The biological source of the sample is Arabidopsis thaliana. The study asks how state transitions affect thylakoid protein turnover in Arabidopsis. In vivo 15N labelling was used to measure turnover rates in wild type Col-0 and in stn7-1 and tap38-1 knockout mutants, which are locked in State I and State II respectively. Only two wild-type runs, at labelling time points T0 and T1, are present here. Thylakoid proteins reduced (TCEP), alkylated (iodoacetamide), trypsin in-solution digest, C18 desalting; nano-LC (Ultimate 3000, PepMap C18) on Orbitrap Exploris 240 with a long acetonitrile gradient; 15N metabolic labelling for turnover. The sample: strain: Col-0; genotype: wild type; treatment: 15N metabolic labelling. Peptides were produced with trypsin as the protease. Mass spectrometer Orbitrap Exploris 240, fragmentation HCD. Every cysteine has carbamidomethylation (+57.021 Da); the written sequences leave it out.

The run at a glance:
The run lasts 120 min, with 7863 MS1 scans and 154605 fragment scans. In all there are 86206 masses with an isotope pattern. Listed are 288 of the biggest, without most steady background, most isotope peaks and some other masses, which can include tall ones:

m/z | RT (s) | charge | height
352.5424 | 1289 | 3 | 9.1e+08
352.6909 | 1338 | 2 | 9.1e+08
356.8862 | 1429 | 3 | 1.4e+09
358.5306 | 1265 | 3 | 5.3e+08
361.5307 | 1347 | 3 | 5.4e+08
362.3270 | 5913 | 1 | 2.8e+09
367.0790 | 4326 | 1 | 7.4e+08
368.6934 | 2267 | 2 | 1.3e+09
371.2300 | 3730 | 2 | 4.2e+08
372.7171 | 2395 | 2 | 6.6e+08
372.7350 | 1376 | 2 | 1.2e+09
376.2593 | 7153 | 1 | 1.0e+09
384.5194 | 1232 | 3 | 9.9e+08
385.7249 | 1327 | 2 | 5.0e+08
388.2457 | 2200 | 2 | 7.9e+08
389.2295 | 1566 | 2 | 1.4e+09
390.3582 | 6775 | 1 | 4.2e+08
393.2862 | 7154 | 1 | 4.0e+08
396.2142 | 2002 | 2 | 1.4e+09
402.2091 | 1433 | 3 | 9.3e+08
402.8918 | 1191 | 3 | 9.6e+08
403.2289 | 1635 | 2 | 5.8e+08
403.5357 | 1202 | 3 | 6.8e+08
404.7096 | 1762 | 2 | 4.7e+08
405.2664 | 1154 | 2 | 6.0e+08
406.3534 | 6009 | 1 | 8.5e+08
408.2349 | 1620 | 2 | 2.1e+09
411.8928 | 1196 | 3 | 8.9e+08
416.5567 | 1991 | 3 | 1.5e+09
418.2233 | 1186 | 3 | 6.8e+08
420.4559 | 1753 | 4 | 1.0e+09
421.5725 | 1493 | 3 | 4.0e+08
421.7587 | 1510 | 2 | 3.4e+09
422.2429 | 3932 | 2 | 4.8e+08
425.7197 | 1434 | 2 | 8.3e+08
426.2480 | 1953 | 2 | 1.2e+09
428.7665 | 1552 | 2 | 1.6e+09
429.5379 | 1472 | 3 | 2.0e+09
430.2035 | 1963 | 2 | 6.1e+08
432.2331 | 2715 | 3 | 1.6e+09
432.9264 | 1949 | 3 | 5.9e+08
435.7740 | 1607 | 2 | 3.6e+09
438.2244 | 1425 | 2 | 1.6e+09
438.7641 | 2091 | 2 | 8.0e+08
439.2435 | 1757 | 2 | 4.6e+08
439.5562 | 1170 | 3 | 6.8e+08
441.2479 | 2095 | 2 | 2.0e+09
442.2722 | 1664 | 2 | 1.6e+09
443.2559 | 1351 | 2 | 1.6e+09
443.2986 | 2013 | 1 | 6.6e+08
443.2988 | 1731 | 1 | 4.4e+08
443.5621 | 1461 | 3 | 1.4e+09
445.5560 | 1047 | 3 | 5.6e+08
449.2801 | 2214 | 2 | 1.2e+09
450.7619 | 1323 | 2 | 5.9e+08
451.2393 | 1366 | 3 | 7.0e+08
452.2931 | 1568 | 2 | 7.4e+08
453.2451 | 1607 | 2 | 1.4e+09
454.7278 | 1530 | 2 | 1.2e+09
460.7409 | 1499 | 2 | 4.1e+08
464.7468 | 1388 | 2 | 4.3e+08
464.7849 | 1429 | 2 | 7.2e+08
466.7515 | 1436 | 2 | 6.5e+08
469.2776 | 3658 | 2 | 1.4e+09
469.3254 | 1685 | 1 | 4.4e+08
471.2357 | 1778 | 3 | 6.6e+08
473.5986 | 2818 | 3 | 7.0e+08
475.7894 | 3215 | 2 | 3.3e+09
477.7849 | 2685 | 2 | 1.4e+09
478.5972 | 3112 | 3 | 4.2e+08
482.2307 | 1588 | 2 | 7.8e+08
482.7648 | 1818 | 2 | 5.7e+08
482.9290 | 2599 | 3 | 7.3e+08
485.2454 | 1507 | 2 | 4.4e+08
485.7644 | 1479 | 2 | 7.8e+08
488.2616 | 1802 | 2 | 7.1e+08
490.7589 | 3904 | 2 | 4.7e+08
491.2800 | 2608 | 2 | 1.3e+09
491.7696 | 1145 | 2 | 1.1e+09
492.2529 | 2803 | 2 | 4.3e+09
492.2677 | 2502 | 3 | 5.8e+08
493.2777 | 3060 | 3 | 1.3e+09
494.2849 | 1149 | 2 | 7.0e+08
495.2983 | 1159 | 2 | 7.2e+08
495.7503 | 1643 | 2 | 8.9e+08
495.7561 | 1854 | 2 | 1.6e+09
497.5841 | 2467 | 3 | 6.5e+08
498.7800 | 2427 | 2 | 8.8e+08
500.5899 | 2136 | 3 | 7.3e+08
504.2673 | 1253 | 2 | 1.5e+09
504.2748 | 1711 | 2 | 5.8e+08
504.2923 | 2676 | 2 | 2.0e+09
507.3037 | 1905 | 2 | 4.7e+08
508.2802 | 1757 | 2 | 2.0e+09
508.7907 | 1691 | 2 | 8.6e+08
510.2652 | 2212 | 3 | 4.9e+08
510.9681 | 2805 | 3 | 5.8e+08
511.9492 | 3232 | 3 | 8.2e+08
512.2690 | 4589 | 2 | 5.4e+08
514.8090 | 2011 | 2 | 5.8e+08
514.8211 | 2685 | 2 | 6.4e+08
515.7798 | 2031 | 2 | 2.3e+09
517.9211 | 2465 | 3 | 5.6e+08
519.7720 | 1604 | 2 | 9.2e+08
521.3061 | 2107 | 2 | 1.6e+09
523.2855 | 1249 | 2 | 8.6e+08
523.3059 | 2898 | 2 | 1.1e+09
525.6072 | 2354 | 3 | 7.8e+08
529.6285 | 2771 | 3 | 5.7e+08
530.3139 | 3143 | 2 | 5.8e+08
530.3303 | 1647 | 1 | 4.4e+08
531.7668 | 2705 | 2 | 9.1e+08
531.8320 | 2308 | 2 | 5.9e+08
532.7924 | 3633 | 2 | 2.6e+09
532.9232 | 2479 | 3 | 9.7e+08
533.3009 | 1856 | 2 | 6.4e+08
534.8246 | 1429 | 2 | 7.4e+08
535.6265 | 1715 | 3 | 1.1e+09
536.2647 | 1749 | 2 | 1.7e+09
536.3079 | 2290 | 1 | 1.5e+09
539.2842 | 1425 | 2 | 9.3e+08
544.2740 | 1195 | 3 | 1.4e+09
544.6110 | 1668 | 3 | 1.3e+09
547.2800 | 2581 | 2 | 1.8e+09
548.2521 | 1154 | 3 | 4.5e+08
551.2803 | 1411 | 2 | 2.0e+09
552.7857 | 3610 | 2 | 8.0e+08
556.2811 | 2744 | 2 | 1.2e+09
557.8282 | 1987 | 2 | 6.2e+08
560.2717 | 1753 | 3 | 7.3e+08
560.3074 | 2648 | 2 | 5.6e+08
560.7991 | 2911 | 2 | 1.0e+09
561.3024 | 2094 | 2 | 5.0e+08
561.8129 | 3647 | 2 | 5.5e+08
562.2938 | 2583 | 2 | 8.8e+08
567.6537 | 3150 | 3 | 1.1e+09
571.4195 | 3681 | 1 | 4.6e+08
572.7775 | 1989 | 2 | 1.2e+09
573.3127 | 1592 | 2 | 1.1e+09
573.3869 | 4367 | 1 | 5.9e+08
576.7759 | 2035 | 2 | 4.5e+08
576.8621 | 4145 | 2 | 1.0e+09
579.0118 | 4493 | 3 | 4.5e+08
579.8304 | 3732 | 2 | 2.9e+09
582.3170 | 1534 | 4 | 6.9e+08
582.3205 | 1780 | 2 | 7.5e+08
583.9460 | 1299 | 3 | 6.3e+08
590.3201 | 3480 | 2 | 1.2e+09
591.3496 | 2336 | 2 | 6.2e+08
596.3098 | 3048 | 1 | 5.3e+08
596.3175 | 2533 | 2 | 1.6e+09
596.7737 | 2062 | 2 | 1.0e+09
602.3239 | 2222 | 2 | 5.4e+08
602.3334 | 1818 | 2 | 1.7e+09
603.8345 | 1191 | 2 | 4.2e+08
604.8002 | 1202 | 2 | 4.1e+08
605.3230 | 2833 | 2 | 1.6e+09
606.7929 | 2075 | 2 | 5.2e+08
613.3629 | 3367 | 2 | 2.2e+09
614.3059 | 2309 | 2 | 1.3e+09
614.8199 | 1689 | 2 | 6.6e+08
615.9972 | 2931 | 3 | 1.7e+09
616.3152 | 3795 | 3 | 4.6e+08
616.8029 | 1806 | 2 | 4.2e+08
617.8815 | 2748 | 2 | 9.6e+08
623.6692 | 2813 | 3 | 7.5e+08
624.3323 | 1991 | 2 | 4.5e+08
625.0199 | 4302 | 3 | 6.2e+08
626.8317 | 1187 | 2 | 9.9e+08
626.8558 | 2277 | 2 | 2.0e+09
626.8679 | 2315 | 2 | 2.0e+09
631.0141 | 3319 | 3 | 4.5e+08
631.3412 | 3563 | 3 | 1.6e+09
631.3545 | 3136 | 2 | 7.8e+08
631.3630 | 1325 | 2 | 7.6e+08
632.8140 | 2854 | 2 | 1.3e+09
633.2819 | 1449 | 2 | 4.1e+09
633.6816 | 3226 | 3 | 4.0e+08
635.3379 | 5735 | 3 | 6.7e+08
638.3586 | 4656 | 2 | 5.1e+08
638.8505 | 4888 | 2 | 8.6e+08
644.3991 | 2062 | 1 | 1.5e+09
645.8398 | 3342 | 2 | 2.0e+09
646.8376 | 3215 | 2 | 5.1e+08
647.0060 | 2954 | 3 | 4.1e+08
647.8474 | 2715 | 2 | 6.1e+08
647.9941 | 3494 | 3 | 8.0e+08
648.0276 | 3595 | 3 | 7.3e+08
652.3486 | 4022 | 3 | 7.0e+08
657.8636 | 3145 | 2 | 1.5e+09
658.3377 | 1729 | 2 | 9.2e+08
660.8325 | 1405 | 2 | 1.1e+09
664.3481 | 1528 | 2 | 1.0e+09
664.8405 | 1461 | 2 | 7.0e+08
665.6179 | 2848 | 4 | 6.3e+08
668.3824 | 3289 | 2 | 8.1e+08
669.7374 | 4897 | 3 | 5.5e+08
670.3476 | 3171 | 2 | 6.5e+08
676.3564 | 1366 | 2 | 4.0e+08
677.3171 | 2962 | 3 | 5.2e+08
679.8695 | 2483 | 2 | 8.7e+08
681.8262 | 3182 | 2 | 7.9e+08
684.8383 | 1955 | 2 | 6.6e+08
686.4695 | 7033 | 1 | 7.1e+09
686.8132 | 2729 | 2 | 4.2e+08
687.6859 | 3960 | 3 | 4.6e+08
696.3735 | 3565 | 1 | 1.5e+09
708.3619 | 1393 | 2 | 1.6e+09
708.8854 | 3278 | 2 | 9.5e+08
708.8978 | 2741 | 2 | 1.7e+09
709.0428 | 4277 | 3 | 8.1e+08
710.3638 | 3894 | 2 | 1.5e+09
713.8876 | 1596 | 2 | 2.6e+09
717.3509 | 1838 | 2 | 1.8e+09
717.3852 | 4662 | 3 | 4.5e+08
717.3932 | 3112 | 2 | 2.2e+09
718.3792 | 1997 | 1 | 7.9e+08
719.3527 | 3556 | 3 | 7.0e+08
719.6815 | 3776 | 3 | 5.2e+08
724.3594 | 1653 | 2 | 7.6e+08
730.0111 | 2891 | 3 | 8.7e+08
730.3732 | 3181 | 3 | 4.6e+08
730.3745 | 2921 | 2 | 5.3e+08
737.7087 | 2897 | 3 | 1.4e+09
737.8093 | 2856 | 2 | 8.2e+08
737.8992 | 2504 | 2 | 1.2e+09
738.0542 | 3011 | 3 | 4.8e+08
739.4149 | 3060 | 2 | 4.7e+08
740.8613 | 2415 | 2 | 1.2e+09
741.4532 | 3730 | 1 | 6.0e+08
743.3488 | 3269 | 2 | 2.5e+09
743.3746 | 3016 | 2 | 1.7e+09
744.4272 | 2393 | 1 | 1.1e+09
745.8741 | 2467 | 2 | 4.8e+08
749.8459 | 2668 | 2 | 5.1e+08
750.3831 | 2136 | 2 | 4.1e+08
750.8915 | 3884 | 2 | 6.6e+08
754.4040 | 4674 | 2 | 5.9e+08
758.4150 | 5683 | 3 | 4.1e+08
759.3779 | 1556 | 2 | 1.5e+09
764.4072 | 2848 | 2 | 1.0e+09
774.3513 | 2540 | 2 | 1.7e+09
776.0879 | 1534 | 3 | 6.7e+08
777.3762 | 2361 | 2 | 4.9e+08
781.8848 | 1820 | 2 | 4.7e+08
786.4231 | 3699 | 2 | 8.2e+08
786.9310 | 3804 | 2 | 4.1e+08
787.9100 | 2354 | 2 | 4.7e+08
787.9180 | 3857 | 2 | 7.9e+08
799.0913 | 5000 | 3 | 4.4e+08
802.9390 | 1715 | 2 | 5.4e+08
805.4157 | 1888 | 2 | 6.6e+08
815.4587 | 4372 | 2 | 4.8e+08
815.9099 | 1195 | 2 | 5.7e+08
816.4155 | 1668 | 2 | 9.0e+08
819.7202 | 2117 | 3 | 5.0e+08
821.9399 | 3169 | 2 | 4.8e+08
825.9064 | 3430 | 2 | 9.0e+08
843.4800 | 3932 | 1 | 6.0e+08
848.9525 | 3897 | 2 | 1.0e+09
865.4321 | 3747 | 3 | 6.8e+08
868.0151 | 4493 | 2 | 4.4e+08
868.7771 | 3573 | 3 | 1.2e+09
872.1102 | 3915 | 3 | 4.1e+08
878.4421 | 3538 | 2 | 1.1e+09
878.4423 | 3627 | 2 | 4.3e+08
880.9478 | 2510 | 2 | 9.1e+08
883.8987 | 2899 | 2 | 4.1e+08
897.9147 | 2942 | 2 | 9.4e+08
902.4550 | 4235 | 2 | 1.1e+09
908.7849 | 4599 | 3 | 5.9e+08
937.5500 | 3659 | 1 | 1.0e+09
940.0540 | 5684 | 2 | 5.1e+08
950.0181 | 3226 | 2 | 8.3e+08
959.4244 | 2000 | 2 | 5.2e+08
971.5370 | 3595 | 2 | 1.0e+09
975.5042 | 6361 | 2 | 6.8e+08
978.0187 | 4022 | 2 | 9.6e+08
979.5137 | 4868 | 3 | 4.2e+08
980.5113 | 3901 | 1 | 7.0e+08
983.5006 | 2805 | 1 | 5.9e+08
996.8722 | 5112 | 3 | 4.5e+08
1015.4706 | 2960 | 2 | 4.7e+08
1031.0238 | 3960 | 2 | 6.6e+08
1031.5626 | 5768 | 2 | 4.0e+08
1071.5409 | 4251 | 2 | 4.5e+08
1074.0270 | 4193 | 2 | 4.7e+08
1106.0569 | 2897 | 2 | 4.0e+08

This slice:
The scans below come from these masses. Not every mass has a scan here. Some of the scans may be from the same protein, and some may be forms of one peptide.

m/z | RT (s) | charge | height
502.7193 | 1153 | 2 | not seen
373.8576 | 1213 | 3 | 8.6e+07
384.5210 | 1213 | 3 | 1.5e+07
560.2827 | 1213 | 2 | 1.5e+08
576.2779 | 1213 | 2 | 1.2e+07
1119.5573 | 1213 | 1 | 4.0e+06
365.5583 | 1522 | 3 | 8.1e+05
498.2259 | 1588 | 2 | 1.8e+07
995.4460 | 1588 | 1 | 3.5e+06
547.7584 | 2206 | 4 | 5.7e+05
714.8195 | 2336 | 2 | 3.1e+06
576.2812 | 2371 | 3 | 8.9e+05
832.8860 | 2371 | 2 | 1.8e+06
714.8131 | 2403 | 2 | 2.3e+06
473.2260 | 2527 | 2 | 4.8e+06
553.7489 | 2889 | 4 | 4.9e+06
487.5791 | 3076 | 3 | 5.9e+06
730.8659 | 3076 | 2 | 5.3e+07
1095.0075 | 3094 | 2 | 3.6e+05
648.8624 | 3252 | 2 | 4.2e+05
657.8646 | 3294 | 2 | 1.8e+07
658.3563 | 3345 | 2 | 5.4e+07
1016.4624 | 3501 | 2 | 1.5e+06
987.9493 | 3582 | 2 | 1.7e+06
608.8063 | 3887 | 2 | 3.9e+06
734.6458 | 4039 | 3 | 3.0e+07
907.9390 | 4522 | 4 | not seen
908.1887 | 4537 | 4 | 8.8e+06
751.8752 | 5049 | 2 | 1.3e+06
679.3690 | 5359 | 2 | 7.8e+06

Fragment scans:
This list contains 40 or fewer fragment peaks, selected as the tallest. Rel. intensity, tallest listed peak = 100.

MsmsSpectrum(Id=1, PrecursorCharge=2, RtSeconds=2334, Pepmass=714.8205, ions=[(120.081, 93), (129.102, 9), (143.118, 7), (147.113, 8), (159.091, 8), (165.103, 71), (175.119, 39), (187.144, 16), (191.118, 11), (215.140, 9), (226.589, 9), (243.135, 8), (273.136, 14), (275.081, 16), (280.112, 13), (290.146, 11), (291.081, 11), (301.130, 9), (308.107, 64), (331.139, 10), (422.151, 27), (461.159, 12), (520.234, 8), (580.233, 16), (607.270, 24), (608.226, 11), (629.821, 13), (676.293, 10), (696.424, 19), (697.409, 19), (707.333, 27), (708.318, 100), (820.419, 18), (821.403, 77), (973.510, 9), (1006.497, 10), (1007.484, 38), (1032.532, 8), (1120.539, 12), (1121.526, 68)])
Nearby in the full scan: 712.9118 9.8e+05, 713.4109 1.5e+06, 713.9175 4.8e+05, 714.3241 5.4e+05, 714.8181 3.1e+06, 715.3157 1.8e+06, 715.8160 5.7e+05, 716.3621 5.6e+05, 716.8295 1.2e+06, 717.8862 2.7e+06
Call: FCNWITSTEN[Deamidated]R
Assignment confidence: confident, 99%
Source protein: Photosystem II protein D1 (psbA, P83755)
Assignments:
ion	m/z
imm. F	120.081
imm. W	159.091
y1	175.119
int. IT-CO	187.144
int. IT	215.140
int. NW-CO	273.136
int. CN	275.081
a2	280.112
y2	290.146
int. NW	301.130
b2	308.107
b3	422.151
int. CNW	461.159
y4	520.234
a4	580.233
y5	607.270
b4	608.226
y6	708.318
y7	821.403
y8	1007.484
y9	1121.526

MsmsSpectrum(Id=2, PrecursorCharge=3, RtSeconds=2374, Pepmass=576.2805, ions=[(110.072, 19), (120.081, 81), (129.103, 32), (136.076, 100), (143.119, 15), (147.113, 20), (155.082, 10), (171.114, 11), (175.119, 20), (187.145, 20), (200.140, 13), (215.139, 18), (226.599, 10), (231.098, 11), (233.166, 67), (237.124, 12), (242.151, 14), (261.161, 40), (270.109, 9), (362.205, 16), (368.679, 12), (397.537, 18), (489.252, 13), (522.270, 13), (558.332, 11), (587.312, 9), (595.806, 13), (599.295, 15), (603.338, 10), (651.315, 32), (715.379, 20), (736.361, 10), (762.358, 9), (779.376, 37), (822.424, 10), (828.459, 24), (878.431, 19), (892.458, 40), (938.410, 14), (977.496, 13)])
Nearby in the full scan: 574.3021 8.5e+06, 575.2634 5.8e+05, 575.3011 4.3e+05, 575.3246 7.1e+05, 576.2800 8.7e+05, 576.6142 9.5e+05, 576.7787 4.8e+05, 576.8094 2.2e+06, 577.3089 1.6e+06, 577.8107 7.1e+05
Call: EETYNIVAAHGYFGR
Assignment confidence: leaning, 75%
Source protein: Photosystem II protein D1 (psbA, P83755), if the peptide is right
Assignments:
ion	m/z
imm. H	110.072
imm. F	120.081
imm. Y	136.076
y1	175.119
a2	231.098
int. VAA	242.151
y6++	368.679
y9++	489.252
y5	599.295
y6	736.361
y8	878.431
y9	977.496

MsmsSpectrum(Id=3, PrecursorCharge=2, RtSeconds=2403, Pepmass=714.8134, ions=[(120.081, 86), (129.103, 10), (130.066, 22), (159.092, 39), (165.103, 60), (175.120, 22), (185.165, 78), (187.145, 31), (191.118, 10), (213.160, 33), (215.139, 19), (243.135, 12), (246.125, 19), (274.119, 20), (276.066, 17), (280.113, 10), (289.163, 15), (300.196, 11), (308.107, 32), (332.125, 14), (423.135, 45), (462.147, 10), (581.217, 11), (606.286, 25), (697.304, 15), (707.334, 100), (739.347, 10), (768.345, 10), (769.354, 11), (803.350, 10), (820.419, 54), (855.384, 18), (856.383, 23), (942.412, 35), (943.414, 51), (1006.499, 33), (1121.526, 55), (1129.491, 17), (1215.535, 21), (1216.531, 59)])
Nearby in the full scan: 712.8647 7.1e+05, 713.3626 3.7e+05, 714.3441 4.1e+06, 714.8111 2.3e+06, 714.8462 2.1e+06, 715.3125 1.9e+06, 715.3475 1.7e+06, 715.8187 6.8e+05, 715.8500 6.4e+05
The same precursor as scan 1. A modification may sit on another residue here, which would move the fragments between the two sites. The peaks in common include scan 1's b2, y1 and y9.
Call: FCN[Deamidated]WITSTENR
Assignment confidence: confident, 99%
Source protein: Photosystem II protein D1 (psbA, P83755)
Assignments:
ion	m/z
imm. F	120.081
imm. W	159.092
y1	175.120
int. IT-CO	187.145
int. IT	215.139
int. CN[Deamidated]	276.066
a2	280.113
y2	289.163
b2	308.107
b3	423.135
int. CN[Deamidated]W	462.147
y5	606.286
y6	707.334
y7	820.419
y8	1006.499
y9	1121.526

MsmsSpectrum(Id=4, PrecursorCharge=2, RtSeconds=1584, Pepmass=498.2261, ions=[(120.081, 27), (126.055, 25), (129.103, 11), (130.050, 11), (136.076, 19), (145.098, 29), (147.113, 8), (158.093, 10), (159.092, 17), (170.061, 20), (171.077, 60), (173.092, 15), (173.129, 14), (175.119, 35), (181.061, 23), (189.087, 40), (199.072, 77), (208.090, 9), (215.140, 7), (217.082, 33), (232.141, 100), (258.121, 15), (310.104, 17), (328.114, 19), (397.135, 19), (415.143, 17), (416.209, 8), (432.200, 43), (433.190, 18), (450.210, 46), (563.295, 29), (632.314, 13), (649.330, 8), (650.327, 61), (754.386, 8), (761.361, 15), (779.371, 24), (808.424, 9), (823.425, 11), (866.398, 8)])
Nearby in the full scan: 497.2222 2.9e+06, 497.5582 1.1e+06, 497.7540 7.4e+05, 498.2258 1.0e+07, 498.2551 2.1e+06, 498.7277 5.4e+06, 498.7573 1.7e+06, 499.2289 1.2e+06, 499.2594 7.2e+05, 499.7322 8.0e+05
Call: ESESLW[Dioxidation]GR
Assignment confidence: fairly confident, 90%
Source protein: Photosystem II protein D1 (psbA, P83755)
Assignments:
ion	m/z
y1-NH3	158.093
imm. W	159.092
y1	175.119
a2	189.087
b2-H2O	199.072
b2	217.082
y2	232.141
b3-H2O	328.114
b4-H2O	415.143
y3-H2O	432.200
y3	450.210
y4	563.295
y5-H2O	632.314
y5	650.327
y6-H2O	761.361
y6	779.371
y7	866.398

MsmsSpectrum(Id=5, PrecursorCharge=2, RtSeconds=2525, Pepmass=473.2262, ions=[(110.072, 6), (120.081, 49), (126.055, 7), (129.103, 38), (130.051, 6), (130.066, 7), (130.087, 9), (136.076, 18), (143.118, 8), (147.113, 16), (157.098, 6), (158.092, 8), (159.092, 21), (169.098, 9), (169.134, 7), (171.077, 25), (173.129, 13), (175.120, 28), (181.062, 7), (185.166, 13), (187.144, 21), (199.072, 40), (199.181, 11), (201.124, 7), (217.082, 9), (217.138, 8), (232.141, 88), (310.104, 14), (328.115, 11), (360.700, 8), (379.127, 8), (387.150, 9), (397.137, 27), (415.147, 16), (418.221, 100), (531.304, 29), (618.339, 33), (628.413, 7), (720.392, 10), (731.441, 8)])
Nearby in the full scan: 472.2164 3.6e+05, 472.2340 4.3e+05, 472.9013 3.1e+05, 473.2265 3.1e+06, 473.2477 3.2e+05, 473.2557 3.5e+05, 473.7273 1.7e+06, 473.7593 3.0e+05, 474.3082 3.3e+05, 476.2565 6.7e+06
Call: ESE[Dehydrated]SLWGR
Assignment confidence: tentative, 45%
Lower-ranked matches: ES[Dehydrated]ESLWGR, doubtful, 25%; E[Dehydrated]SESLWGR, doubtful, 15%
These differ only in where the modification sits.
Source protein: Photosystem II protein D1 (psbA, P83755)
Assignments for the first candidate:
ion	m/z
y1-NH3	158.092
imm. W	159.092
int. SL-CO	173.129
y1	175.120
b2-H2O	199.072
int. SL	201.124
b2	217.082
y2	232.141
b3-H2O	310.104
b3	328.115
a4	387.150
b4-H2O	397.137
b4	415.147
y3	418.221
y4	531.304
y5	618.339

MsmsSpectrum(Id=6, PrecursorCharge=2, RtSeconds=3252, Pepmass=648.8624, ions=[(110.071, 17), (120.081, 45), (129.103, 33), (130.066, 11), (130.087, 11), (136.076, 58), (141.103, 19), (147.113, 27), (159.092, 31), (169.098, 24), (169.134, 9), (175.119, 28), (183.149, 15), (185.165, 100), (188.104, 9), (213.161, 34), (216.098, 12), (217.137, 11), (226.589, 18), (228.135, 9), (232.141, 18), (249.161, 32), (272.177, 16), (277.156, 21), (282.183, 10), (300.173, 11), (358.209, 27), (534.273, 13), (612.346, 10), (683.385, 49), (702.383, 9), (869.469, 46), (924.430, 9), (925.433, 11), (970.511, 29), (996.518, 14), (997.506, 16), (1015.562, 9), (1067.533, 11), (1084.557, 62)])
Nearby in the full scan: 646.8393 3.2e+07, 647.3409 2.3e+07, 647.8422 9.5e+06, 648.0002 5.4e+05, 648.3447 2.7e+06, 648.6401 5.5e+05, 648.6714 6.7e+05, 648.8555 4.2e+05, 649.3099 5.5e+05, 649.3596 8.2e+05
Call: VINTWAD[Dehydrated]IINR
Assignment confidence: fairly confident, 85%
Source protein: Photosystem II protein D1 (psbA, P83755)
Assignments:
ion	m/z
imm. W	159.092
y1	175.119
a2	185.165
int. NT-CO	188.104
b2	213.161
int. NT	216.098
int. IN	228.135
y9-NH3++	534.273
y5	612.346
y6	683.385
y7	869.469
y8	970.511
y9-NH3	1067.533
y9	1084.557

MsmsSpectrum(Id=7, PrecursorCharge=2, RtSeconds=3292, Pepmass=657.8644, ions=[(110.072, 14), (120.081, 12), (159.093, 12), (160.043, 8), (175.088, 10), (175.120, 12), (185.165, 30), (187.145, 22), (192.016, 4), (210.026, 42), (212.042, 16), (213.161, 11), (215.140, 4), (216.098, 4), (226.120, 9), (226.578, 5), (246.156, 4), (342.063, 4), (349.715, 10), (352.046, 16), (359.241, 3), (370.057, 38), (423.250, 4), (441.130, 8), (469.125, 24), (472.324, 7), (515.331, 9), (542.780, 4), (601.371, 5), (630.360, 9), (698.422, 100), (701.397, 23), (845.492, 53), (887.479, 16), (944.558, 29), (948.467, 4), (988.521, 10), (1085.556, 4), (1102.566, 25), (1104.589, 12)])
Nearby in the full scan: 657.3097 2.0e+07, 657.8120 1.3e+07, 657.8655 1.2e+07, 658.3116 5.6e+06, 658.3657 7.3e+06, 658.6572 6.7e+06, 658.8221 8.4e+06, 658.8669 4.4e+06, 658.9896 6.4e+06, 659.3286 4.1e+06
Relative to scan 6, this peptide measures about 18.00 Da heavier. Recurring here: scan 6's b2 and y1. Moved by the same mass: scan 6's y5 to 630.360, y6 to 701.397, y7 to 887.479, y8 to 988.521, y9 to 1102.566.
Call: VINTWADIINR
Assignment confidence: confident, 99%
Source protein: Photosystem II protein D1 (psbA, P83755)
Assignments:
ion	m/z
imm. W	159.093
y1	175.120
a2	185.165
b2	213.161
y4	515.331
y9-H2O++	542.780
y5	630.360
y6	701.397
y7	887.479
y8	988.521
y9	1102.566

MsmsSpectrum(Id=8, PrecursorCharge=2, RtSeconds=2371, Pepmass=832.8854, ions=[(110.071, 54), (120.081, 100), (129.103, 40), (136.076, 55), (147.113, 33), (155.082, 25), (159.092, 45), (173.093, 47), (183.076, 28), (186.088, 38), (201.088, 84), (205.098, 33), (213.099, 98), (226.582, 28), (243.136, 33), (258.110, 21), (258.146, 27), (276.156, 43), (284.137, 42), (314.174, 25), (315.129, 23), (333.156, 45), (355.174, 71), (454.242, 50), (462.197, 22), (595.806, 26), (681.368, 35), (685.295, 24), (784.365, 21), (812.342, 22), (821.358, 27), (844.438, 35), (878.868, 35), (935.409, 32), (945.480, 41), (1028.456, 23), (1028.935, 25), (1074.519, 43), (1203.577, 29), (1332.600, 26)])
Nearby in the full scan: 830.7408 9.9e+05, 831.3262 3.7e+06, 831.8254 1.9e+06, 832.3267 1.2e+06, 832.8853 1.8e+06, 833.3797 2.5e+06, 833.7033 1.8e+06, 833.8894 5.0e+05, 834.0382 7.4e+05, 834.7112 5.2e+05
Call: FGQEEETYNIVAAHG
Assignment confidence: confident, 99%
Source protein: Photosystem II protein D1 (psbA, P83755)
Assignments:
ion	m/z
imm. H	110.071
imm. F	120.081
imm. Y	136.076
int. GQ	186.088
b2	205.098
y2	213.099
int. QE	258.110
y3	284.137
int. GQE	315.129
b3	333.156
y4	355.174
y5	454.242
b4	462.197
y7	681.368
y8	844.438
y9	945.480
y10	1074.519
y11	1203.577
y12	1332.600

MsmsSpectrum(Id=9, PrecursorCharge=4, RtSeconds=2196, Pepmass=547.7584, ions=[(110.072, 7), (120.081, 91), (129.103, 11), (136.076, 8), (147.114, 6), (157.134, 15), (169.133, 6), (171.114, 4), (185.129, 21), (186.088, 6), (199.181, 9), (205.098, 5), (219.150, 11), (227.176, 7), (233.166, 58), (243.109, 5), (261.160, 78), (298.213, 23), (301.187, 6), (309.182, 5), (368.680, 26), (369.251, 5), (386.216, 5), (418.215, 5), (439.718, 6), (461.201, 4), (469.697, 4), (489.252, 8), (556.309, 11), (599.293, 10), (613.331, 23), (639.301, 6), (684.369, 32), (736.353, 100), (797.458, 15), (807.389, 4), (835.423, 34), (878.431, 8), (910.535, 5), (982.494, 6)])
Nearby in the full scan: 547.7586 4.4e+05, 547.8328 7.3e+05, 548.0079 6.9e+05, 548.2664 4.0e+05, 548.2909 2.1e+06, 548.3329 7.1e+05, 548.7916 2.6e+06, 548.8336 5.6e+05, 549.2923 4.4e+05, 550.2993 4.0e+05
Against scan 8, the neutral mass is about 523.25 Da heavier. Recurring here: that scan's b2. Moved by the same mass: that scan's y2 to 736.353 (y6 here), y3 to 807.389 (y7 here), y4 to 878.431 (y8 here).
Call: FGQEEETYNIVAAHGYFGR
Assignment confidence: fairly confident, 90%
Source protein: Photosystem II protein D1 (psbA, P83755)
Assignments:
ion	m/z
imm. H	110.072
imm. F	120.081
imm. Y	136.076
b2	205.098
y6++	368.680
y8++	439.718
y9++	489.252
y5	599.293
y6	736.353
y7	807.389
y8	878.431
Likely co-fragmented peptide: ALLLAGPPGTGK, 2+, precursor 547.83. Ions: y1 147.114, b2 185.129, b3 298.213, y6 556.309, y7 613.331, y8 684.369, y9 797.458, y10 910.535

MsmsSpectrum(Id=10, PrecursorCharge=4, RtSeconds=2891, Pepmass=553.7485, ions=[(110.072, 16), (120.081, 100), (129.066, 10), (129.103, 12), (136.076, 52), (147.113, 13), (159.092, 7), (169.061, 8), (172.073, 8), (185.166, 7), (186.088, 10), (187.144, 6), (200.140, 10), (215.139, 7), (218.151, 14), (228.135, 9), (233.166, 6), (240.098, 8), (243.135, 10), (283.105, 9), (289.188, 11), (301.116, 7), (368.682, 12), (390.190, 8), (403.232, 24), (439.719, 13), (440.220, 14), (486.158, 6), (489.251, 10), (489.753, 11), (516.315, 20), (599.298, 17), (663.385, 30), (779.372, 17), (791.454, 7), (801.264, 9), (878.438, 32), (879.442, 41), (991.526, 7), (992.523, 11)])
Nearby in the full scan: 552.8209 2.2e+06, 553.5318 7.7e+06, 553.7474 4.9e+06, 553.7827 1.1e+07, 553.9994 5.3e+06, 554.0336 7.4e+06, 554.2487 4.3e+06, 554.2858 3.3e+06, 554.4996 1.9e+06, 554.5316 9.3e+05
Call: FGQEEETYNIVAAHGYFGR plus an aluminium ion in place of three protons (+23.958 Da), site not determined
Assignment confidence: tentative, 40%
Source protein: Photosystem II protein D1 (psbA, P83755), if the peptide is right
Assignments:
ion	m/z
imm. H	110.072
imm. F	120.081
imm. Y	136.076
int. GQ	186.088
int. NI-CO	200.140
int. NI	228.135
y6++	368.682
y8++	439.719
y8++ 13C	440.220
b4	486.158
y9++	489.251
y9++ 13C	489.753
y5	599.298
y8	878.438

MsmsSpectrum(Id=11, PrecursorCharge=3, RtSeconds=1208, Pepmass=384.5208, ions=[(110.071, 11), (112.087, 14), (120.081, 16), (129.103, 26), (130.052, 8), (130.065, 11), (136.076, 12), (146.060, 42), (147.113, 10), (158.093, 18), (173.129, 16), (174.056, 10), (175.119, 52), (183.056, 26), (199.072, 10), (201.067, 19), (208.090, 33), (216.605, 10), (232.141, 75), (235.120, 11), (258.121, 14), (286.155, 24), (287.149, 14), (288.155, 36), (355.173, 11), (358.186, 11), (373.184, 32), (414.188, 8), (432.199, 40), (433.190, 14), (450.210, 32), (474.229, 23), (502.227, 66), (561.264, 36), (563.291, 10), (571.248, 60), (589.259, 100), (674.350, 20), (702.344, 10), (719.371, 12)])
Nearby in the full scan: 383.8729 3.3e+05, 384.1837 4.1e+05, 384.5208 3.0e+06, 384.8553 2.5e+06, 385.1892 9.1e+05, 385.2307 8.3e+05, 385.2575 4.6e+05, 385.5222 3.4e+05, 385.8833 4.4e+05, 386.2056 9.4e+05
Relative to scan 4, the neutral mass is about 156.10 Da heavier. Recurring here: scan 4's y1, y2, y3 and y4. Shifted by that mass: that scan's b2 to 373.184 (b3 here).
Call: RESESLW[Dioxidation]GR
Assignment confidence: fairly confident, 90%
Source protein: Photosystem II protein D1 (psbA, P83755)
Assignments:
ion	m/z
imm. R-NH3	112.087
y1-NH3	158.093
y1	175.119
y2	232.141
b2	286.155
b3-H2O	355.173
b3	373.184
y3-H2O	432.199
y3	450.210
a4	474.229
b4	502.227
a5	561.264
y4	563.291
b5-H2O	571.248
b5	589.259
a6	674.350
b6	702.344

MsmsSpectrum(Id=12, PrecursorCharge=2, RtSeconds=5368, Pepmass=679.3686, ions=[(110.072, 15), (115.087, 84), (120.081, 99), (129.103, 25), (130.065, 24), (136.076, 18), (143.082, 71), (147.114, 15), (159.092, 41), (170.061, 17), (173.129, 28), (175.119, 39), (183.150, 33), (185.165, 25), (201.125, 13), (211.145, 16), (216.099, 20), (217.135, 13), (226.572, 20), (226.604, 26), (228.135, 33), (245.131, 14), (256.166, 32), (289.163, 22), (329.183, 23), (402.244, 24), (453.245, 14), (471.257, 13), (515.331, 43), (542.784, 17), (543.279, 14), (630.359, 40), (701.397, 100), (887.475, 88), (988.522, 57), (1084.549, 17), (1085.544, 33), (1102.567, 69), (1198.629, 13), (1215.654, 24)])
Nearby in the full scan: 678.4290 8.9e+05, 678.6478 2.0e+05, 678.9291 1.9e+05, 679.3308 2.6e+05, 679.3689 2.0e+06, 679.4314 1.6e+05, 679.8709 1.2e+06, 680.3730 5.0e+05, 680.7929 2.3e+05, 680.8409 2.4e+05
Relative to scan 7, this peptide measures about 43.01 Da heavier. Shared peaks include that scan's y1, y4, y5, y6, y7, y8 and y9. Moved by the same mass: that scan's b2 to 256.166.
Call: [Carbamyl]-VINTWADIINR
Assignment confidence: fairly confident, 85%
Source protein: Photosystem II protein D1 (psbA, P83755)
Assignments:
ion	m/z
a1	115.087
b1	143.082
imm. W	159.092
y1	175.119
int. NT	216.099
int. IN	228.135
b2	256.166
y2	289.163
int. INT	329.183
y3	402.244
b4-H2O	453.245
b4	471.257
y4	515.331
y9-H2O++	542.784
y9-NH3++	543.279
y5	630.359
y6	701.397
y7	887.475
y8	988.522
y9-H2O	1084.549
y9-NH3	1085.544
y9	1102.567
y10-NH3	1198.629
y10	1215.654

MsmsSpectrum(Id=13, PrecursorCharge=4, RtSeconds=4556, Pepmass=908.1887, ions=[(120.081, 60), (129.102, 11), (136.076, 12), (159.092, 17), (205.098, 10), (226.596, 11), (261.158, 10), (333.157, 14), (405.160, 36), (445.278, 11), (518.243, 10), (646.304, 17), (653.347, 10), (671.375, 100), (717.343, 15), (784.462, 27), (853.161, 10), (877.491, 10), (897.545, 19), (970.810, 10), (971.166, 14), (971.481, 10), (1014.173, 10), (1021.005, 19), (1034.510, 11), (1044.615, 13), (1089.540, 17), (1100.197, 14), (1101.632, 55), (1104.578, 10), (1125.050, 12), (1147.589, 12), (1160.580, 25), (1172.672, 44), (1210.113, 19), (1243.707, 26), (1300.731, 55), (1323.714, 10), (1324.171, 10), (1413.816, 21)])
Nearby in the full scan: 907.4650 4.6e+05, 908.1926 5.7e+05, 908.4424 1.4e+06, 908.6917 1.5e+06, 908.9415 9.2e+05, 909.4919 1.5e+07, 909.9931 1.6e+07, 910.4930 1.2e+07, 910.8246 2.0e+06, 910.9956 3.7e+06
Call: FGQEEETYNIVAAHGYFGRLIFQ[Deamidated]YASFNNSR
Assignment confidence: doubtful, 30%
Lower-ranked matches: FGQEEETYNIVAAHGYFGRLIFQYASFN[Deamidated]NSR, doubtful, 25%; FGQEEETYNIVAAHGYFGRLIFQYASFNN[Deamidated]SR, doubtful, 20%; FGQEEETYNIVAAHGYFGRLIFQYASFNNSR[Deamidated], doubtful, 5%
These differ only in where the modification sits.
Source protein: Photosystem II protein D1 (psbA, P83755), if the peptide is right
Assignments for the first candidate:
ion	m/z
imm. F	120.081
imm. Y	136.076
b2	205.098
b3	333.157
y25+++	970.810
y17++	1021.005
y18++	1089.540
y19++	1125.050
y20++	1160.580
y21++	1210.113

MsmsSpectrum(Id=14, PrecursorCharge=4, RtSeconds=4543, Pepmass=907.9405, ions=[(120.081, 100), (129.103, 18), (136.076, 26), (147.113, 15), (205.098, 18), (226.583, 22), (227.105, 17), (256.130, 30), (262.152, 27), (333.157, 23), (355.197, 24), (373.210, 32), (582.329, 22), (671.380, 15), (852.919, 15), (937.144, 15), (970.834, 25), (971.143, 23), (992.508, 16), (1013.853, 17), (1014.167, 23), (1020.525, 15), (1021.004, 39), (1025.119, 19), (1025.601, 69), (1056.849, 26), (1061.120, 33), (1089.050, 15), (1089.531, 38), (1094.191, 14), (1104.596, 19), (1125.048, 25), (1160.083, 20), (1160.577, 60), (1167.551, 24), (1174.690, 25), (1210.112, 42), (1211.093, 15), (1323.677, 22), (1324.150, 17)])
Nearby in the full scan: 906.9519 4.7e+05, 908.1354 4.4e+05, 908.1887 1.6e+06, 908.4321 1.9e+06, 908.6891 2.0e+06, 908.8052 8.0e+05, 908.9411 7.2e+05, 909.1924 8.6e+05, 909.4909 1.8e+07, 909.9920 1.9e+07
Relative to scan 9, the neutral mass is about 1440.73 Da heavier. Recurring here: that scan's b2. Shifted by that mass, divided by the ion's charge: scan 9's y6++ to 1089.050 (y18++ here), y8++ to 1160.083 (y20++ here).
Call: FGQEEETYNIVAAHGYFGRLIFQYASFNNSR
Assignment confidence: tentative, 60%
Source protein: Photosystem II protein D1 (psbA, P83755), if the peptide is right
Assignments:
ion	m/z
imm. F	120.081
imm. Y	136.076
b2	205.098
y2	262.152
b3	333.157
y17++	1020.525
y18++	1089.050
y20++	1160.083

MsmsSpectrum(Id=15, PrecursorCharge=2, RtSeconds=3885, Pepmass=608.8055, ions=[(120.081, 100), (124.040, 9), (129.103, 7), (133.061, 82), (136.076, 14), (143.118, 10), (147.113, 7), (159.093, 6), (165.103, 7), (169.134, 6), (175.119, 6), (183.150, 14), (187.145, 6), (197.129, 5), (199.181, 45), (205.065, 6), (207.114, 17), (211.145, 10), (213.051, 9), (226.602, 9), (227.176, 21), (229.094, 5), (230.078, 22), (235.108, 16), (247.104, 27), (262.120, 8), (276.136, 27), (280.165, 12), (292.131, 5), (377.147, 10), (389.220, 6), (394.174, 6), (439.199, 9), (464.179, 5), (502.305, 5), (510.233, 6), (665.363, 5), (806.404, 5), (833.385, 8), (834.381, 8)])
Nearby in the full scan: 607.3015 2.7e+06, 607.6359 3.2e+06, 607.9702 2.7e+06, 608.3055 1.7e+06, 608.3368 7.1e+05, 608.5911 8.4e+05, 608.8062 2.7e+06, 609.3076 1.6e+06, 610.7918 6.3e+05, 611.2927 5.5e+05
Call: LIFQYASFNN
Assignment confidence: confident, 99%
Source protein: Photosystem II protein D1 (psbA, P83755)
Assignments:
ion	m/z
imm. F	120.081
y1	133.061
imm. Y	136.076
a2	199.181
int. YA-CO	207.114
b2	227.176
y2-H2O	229.094
y2-NH3	230.078
int. YA	235.108
y2	247.104
int. FN	262.120
int. FQ	276.136
int. QY	292.131
y3-NH3	377.147
int. IFQ	389.220
y3	394.174
int. FQY	439.199
y4-NH3	464.179
b4	502.305
int. FQYA	510.233
b5	665.363
b7-NH3	806.404

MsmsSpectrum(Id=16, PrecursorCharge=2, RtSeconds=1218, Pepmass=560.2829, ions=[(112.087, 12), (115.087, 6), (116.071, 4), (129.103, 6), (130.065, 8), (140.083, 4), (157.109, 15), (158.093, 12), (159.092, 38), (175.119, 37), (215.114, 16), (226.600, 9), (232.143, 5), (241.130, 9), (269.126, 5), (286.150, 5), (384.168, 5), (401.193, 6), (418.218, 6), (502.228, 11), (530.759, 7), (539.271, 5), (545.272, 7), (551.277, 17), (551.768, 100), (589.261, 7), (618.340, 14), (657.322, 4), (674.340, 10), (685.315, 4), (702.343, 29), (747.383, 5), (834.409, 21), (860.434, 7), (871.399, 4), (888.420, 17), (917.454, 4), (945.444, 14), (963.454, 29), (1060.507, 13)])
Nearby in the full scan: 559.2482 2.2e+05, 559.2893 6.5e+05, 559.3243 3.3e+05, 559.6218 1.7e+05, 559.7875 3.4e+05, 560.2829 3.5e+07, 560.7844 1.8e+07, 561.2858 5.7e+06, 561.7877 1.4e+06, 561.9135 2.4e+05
Compared with scan 11, this peptide measures about 31.99 Da lighter. The peaks in common include scan 11's b2, b4, b5, b6, y1 and y2. Moved by the same mass: that scan's y3 to 418.218.
Call: RESESLWGR
Assignment confidence: confident, 99%
Source protein: Photosystem II protein D1 (psbA, P83755)
Assignments:
ion	m/z
imm. R-NH3	112.087
y1-H2O	157.109
y1-NH3	158.093
imm. W	159.092
y1	175.119
y2-NH3	215.114
y2	232.143
b2-NH3	269.126
b2	286.150
y3-NH3	401.193
y3	418.218
b4	502.228
p-H2O++	551.277
p-NH3++	551.768
b5	589.261
y5	618.340
b6-NH3	685.315
b6	702.343
y6	747.383
y7	834.409
a7	860.434
b7-NH3	871.399
b7	888.420
a8	917.454
b8	945.444
y8	963.454

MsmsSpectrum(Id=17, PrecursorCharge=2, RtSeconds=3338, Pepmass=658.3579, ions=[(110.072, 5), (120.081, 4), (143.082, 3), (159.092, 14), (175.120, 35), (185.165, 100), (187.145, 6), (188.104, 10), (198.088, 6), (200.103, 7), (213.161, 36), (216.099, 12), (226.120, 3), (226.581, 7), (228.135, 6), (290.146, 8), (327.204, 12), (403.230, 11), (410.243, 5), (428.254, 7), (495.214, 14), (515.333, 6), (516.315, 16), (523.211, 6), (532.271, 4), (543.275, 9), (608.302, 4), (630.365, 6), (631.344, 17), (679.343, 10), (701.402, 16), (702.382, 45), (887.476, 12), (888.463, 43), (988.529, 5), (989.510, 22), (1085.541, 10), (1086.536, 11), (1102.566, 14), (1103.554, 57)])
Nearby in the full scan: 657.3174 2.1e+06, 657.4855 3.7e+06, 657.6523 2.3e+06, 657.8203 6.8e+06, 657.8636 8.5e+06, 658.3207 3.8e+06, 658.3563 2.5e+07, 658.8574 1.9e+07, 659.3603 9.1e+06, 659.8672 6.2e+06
Relative to scan 7, the neutral mass is about 0.99 Da heavier. The peaks in common include that scan's b2 and y1. Shifted by that mass: that scan's y4 to 516.315, y5 to 631.344, y6 to 702.382, y7 to 888.463, y8 to 989.510.
Call: VINTWADIIN[Deamidated]R
Assignment confidence: confident, 99%
Source protein: Photosystem II protein D1 (psbA, P83755)
Assignments:
ion	m/z
imm. W	159.092
y1	175.120
a2	185.165
int. NT-CO	188.104
int. NT-H2O	198.088
b2	213.161
int. NT	216.099
int. IN	228.135
y2	290.146
b3	327.204
y3	403.230
b4-H2O	410.243
b4	428.254
y4	516.315
y9-H2O++	543.275
y5	631.344
y6	702.382
y7	888.463
y8	989.510
y9-H2O	1085.541
y9-NH3	1086.536
y9	1103.554

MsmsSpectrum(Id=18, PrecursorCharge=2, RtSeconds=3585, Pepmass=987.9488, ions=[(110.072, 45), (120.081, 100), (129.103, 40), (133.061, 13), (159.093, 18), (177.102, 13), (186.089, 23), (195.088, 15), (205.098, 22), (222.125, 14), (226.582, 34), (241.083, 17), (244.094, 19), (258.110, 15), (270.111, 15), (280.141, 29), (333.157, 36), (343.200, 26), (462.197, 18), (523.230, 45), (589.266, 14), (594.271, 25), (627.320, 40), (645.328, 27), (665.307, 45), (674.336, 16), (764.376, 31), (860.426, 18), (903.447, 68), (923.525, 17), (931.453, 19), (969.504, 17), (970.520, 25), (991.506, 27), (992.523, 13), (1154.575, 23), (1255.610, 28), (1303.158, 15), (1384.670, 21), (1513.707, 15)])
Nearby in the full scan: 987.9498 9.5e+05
Against scan 9, the neutral mass is about 213.12 Da lighter. Shared peaks include scan 9's b2. Shifted by that mass: scan 9's y6 to 523.230 (y4 here), y7 to 594.271 (y5 here), y8 to 665.307 (y6 here).
Call: FGQEEETYNIVAAHGYF
Assignment confidence: confident, 99%
Source protein: Photosystem II protein D1 (psbA, P83755)
Assignments:
ion	m/z
imm. H	110.072
imm. F	120.081
a2	177.102
int. GQ	186.089
int. HG	195.088
b2	205.098
int. QE	258.110
int. AAH	280.141
b3	333.157
b4	462.197
y4	523.230
y5	594.271
y6	665.307
y7	764.376
y9	991.506
y10	1154.575
y11	1255.610
y12	1384.670
y13	1513.707

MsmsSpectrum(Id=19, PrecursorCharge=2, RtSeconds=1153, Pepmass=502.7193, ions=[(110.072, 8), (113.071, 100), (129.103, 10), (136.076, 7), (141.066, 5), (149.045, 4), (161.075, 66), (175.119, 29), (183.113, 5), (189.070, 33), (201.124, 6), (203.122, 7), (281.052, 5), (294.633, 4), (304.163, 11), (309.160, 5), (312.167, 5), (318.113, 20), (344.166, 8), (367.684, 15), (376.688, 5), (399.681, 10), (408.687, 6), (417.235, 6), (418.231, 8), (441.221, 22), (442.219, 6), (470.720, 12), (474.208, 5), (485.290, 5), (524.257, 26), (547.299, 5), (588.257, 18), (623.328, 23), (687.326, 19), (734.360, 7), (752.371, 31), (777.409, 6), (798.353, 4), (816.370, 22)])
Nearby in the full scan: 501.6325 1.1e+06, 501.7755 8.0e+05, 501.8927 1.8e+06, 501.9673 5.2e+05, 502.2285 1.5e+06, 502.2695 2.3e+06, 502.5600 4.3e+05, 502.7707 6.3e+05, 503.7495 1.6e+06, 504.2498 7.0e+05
Call: GMEVM[Oxidation]HER
Assignment confidence: confident, 99%
Source protein: Photosystem II protein D1 (psbA, P83755)
Assignments:
ion	m/z
imm. H	110.072
a2	161.075
y1	175.119
b2	189.070
y4++	294.633
y2	304.163
y5-CH4SO++	312.167
b3	318.113
y5++	344.166
y6-CH4SO++	376.688
y6-H2O++	399.681
y6++	408.687
y3	441.221
p-CH4SO++	470.720
y7++	474.208
y4-CH4SO	524.257
y4	588.257
y5-CH4SO	623.328
y5	687.326
y6-CH4SO	752.371
y6-H2O	798.353
y6	816.370

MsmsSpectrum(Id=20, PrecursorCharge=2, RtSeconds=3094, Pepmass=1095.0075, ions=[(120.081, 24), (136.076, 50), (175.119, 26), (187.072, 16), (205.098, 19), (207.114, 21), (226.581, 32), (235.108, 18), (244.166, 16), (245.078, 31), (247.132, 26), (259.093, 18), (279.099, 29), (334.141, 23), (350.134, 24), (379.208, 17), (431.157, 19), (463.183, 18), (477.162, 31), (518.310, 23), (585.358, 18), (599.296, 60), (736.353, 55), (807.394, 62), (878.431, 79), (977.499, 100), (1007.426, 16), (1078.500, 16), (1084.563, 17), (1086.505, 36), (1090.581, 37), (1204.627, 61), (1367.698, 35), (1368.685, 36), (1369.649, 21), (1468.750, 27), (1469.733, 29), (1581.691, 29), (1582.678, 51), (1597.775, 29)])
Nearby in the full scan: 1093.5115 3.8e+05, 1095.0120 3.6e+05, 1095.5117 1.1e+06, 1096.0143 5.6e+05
Against scan 9, this peptide measures about 1.00 Da heavier. Recurring here: scan 9's b2, y5, y6, y7 and y8.
Call: FGQ[Deamidated]EEETYNIVAAHGYFGR
Assignment confidence: confident, 98%
Source protein: Photosystem II protein D1 (psbA, P83755)
Assignments:
ion	m/z
imm. F	120.081
imm. Y	136.076
y1	175.119
int. GQ[Deamidated]	187.072
b2	205.098
int. Q[Deamidated]E	259.093
b3	334.141
y3	379.208
b4	463.183
y5	599.296
y6	736.353
y7	807.394
y8	878.431
y9	977.499
y10	1090.581
y11	1204.627
y12	1367.698
y13	1468.750
y14	1597.775

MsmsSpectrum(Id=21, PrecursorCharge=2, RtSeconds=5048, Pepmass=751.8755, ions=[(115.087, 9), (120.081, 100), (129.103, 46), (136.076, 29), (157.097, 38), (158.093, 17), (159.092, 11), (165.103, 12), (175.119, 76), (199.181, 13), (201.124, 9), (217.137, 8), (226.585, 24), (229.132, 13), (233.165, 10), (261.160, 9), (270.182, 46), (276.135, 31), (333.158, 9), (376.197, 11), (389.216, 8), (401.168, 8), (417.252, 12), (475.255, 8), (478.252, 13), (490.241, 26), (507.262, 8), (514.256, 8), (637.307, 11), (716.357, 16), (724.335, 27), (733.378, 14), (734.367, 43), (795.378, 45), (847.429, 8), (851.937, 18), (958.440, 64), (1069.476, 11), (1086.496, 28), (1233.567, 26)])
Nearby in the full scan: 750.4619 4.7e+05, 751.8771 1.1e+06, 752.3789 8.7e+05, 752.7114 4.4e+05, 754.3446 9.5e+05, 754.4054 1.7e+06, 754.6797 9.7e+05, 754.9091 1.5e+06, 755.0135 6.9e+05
Call: [Carbamyl]-LIFQYASFNNSR
Assignment confidence: fairly confident, 85%
Source protein: Photosystem II protein D1 (psbA, P83755)
Assignments:
ion	m/z
imm. F	120.081
a1	129.103
imm. Y	136.076
b1	157.097
y1-NH3	158.093
y1	175.119
int. IF-CO	233.165
int. IF	261.160
b2	270.182
int. FQ	276.135
y3	376.197
int. IFQ	389.216
b3	417.252
y4	490.241
y5	637.307
y6	724.335
y7	795.378
y8	958.440
y9-NH3	1069.476
y9	1086.496
y10	1233.567

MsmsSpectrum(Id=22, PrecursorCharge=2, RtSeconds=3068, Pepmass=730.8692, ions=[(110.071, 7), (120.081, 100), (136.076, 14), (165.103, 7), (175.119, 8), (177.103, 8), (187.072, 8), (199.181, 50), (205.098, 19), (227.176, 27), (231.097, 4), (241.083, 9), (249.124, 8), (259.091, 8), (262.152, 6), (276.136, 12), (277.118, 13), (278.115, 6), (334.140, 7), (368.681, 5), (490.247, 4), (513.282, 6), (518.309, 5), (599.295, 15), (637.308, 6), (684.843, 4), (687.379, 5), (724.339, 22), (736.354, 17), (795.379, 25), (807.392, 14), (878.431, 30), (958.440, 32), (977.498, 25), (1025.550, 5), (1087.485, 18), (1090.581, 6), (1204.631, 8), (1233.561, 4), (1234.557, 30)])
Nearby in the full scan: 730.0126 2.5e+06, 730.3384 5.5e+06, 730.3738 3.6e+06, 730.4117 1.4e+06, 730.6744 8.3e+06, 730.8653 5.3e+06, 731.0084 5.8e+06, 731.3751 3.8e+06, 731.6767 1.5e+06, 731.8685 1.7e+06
Relative to scan 21, the neutral mass is about 42.01 Da lighter. The peaks in common include that scan's y1, y5, y6, y7 and y8.
Call: LIFQ[Deamidated]YASFNNSR
Assignment confidence: confident, 98%
Source protein: Photosystem II protein D1 (psbA, P83755)
Assignments:
ion	m/z
imm. F	120.081
imm. Y	136.076
y1	175.119
a2	199.181
b2	227.176
int. FQ[Deamidated]-CO	249.124
y2	262.152
int. FQ[Deamidated]	277.118
y5	637.308
y6	724.339
y7	795.379
b7-NH3	807.392
y8	958.440
y9	1087.485
y10	1234.557

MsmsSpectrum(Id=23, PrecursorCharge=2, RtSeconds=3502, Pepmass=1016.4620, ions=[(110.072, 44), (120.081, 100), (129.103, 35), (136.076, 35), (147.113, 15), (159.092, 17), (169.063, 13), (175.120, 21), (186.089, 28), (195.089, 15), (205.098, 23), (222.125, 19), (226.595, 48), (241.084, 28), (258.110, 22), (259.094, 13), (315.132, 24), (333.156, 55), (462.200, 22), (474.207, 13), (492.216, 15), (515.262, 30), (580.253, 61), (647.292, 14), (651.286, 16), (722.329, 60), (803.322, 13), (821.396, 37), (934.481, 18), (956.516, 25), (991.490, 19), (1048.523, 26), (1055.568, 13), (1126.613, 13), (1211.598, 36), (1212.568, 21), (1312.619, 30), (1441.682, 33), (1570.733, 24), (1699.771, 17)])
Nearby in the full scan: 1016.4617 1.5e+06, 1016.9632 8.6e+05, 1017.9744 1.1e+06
Compared with scan 18, the neutral mass is about 57.03 Da heavier. The peaks in common include scan 18's b2, b3 and b4. Shifted by that mass: scan 18's y4 to 580.253 (y5 here), y5 to 651.286 (y6 here), y6 to 722.329 (y7 here), y7 to 821.396 (y8 here), y9 to 1048.523 (y10 here).
Call: FGQEEETYNIVAAHGYFG
Assignment confidence: confident, 99%
Source protein: Photosystem II protein D1 (psbA, P83755)
Assignments:
ion	m/z
imm. H	110.072
imm. F	120.081
imm. Y	136.076
int. GQ	186.089
int. HG	195.089
b2	205.098
int. EE-H2O	241.084
int. QE	258.110
int. EE	259.094
int. GQE	315.132
b3	333.156
b4	462.200
y5	580.253
y6	651.286
y7	722.329
b7-H2O	803.322
y8	821.396
y9	934.481
y10	1048.523
y11	1211.598
y13	1441.682
y14	1570.733
y15	1699.771

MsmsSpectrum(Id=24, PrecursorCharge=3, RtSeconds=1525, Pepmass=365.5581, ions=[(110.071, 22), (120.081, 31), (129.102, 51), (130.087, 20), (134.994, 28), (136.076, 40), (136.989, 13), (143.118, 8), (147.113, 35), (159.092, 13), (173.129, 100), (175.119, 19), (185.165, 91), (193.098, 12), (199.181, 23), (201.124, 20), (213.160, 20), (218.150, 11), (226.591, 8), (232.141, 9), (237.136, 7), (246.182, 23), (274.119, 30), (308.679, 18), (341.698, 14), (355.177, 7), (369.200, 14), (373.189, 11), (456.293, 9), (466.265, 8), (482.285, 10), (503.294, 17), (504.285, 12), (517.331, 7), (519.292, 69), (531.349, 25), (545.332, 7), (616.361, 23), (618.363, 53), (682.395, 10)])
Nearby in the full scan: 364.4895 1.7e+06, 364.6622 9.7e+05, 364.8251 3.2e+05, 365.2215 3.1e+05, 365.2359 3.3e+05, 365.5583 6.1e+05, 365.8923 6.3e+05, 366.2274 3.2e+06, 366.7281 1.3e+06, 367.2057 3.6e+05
Call: TVLVHVIGEK
Assignment confidence: fairly confident, 90%
Source protein: Late embryogenesis abundant protein LEA-2 subgroup domain-containing protein (C24_LOCUS3711, A0A5S9WPI9)
Assignments:
ion	m/z
imm. H	110.071
y1-H2O	129.102
y1-NH3	130.087
y1	147.113
a2	173.129
b2	201.124
y6++	341.698
y5	545.332
y6	682.395

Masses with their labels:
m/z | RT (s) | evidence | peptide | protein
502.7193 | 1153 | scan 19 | GMEVM[Oxidation]HER | psbA
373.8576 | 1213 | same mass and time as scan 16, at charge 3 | RESESLWGR | psbA
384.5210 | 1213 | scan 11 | RESESLW[Dioxidation]GR | psbA
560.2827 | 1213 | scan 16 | RESESLWGR | psbA
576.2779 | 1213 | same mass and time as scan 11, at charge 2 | RESESLW[Dioxidation]GR | psbA
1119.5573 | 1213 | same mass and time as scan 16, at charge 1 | RESESLWGR | psbA
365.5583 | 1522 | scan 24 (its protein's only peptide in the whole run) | TVLVHVIGEK | Late embryogenesis abundant protein LEA-2 subgroup domain-containing protein (A0A5S9WPI9) (rests on one peptide)
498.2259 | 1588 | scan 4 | ESESLW[Dioxidation]GR | psbA
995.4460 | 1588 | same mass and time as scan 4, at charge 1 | ESESLW[Dioxidation]GR | psbA
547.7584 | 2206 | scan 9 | FGQEEETYNIVAAHGYFGR | psbA
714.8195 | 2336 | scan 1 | FCNWITSTEN[Deamidated]R | psbA
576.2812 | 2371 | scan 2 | EETYNIVAAHGYFGR (uncertain) | psbA, if the peptide is right
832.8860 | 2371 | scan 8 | FGQEEETYNIVAAHG | psbA
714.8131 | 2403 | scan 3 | FCN[Deamidated]WITSTENR | psbA
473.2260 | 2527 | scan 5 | ESE[Dehydrated]SLWGR (site uncertain) | psbA
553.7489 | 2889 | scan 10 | FGQEEETYNIVAAHGYFGR plus an aluminium ion in place of three protons (+23.958 Da), site not determined (only a guess) | psbA, if the peptide is right
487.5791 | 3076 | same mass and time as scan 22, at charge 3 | LIFQ[Deamidated]YASFNNSR | psbA
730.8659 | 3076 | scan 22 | LIFQ[Deamidated]YASFNNSR | psbA
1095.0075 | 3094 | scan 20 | FGQ[Deamidated]EEETYNIVAAHGYFGR | psbA
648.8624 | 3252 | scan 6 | VINTWAD[Dehydrated]IINR | psbA
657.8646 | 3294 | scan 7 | VINTWADIINR | psbA
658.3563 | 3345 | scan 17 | VINTWADIIN[Deamidated]R | psbA
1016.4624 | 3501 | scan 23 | FGQEEETYNIVAAHGYFG | psbA
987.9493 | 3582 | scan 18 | FGQEEETYNIVAAHGYF | psbA
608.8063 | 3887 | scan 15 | LIFQYASFNN | psbA
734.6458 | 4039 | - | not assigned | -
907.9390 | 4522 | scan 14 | FGQEEETYNIVAAHGYFGRLIFQYASFNNSR (uncertain) | psbA, if the peptide is right
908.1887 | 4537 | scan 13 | FGQEEETYNIVAAHGYFGRLIFQ[Deamidated]YASFNNSR (only a guess) | psbA, if the peptide is right
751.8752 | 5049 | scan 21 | [Carbamyl]-LIFQYASFNNSR | psbA
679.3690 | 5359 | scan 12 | [Carbamyl]-VINTWADIINR | psbA

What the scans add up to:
- Scans 1, 3, 4, 5, 6, 7, 8, 9, 11, 12, 15, 16, 17, 18, 19, 20, 21, 22 and 23: 11 peptides of Photosystem II protein D1 (psbA, P83755). These scans cover residues 8-27, 239-269, 313-323 and 327-334 of its 353 residues. Scans 2, 10, 13 and 14 may belong here too.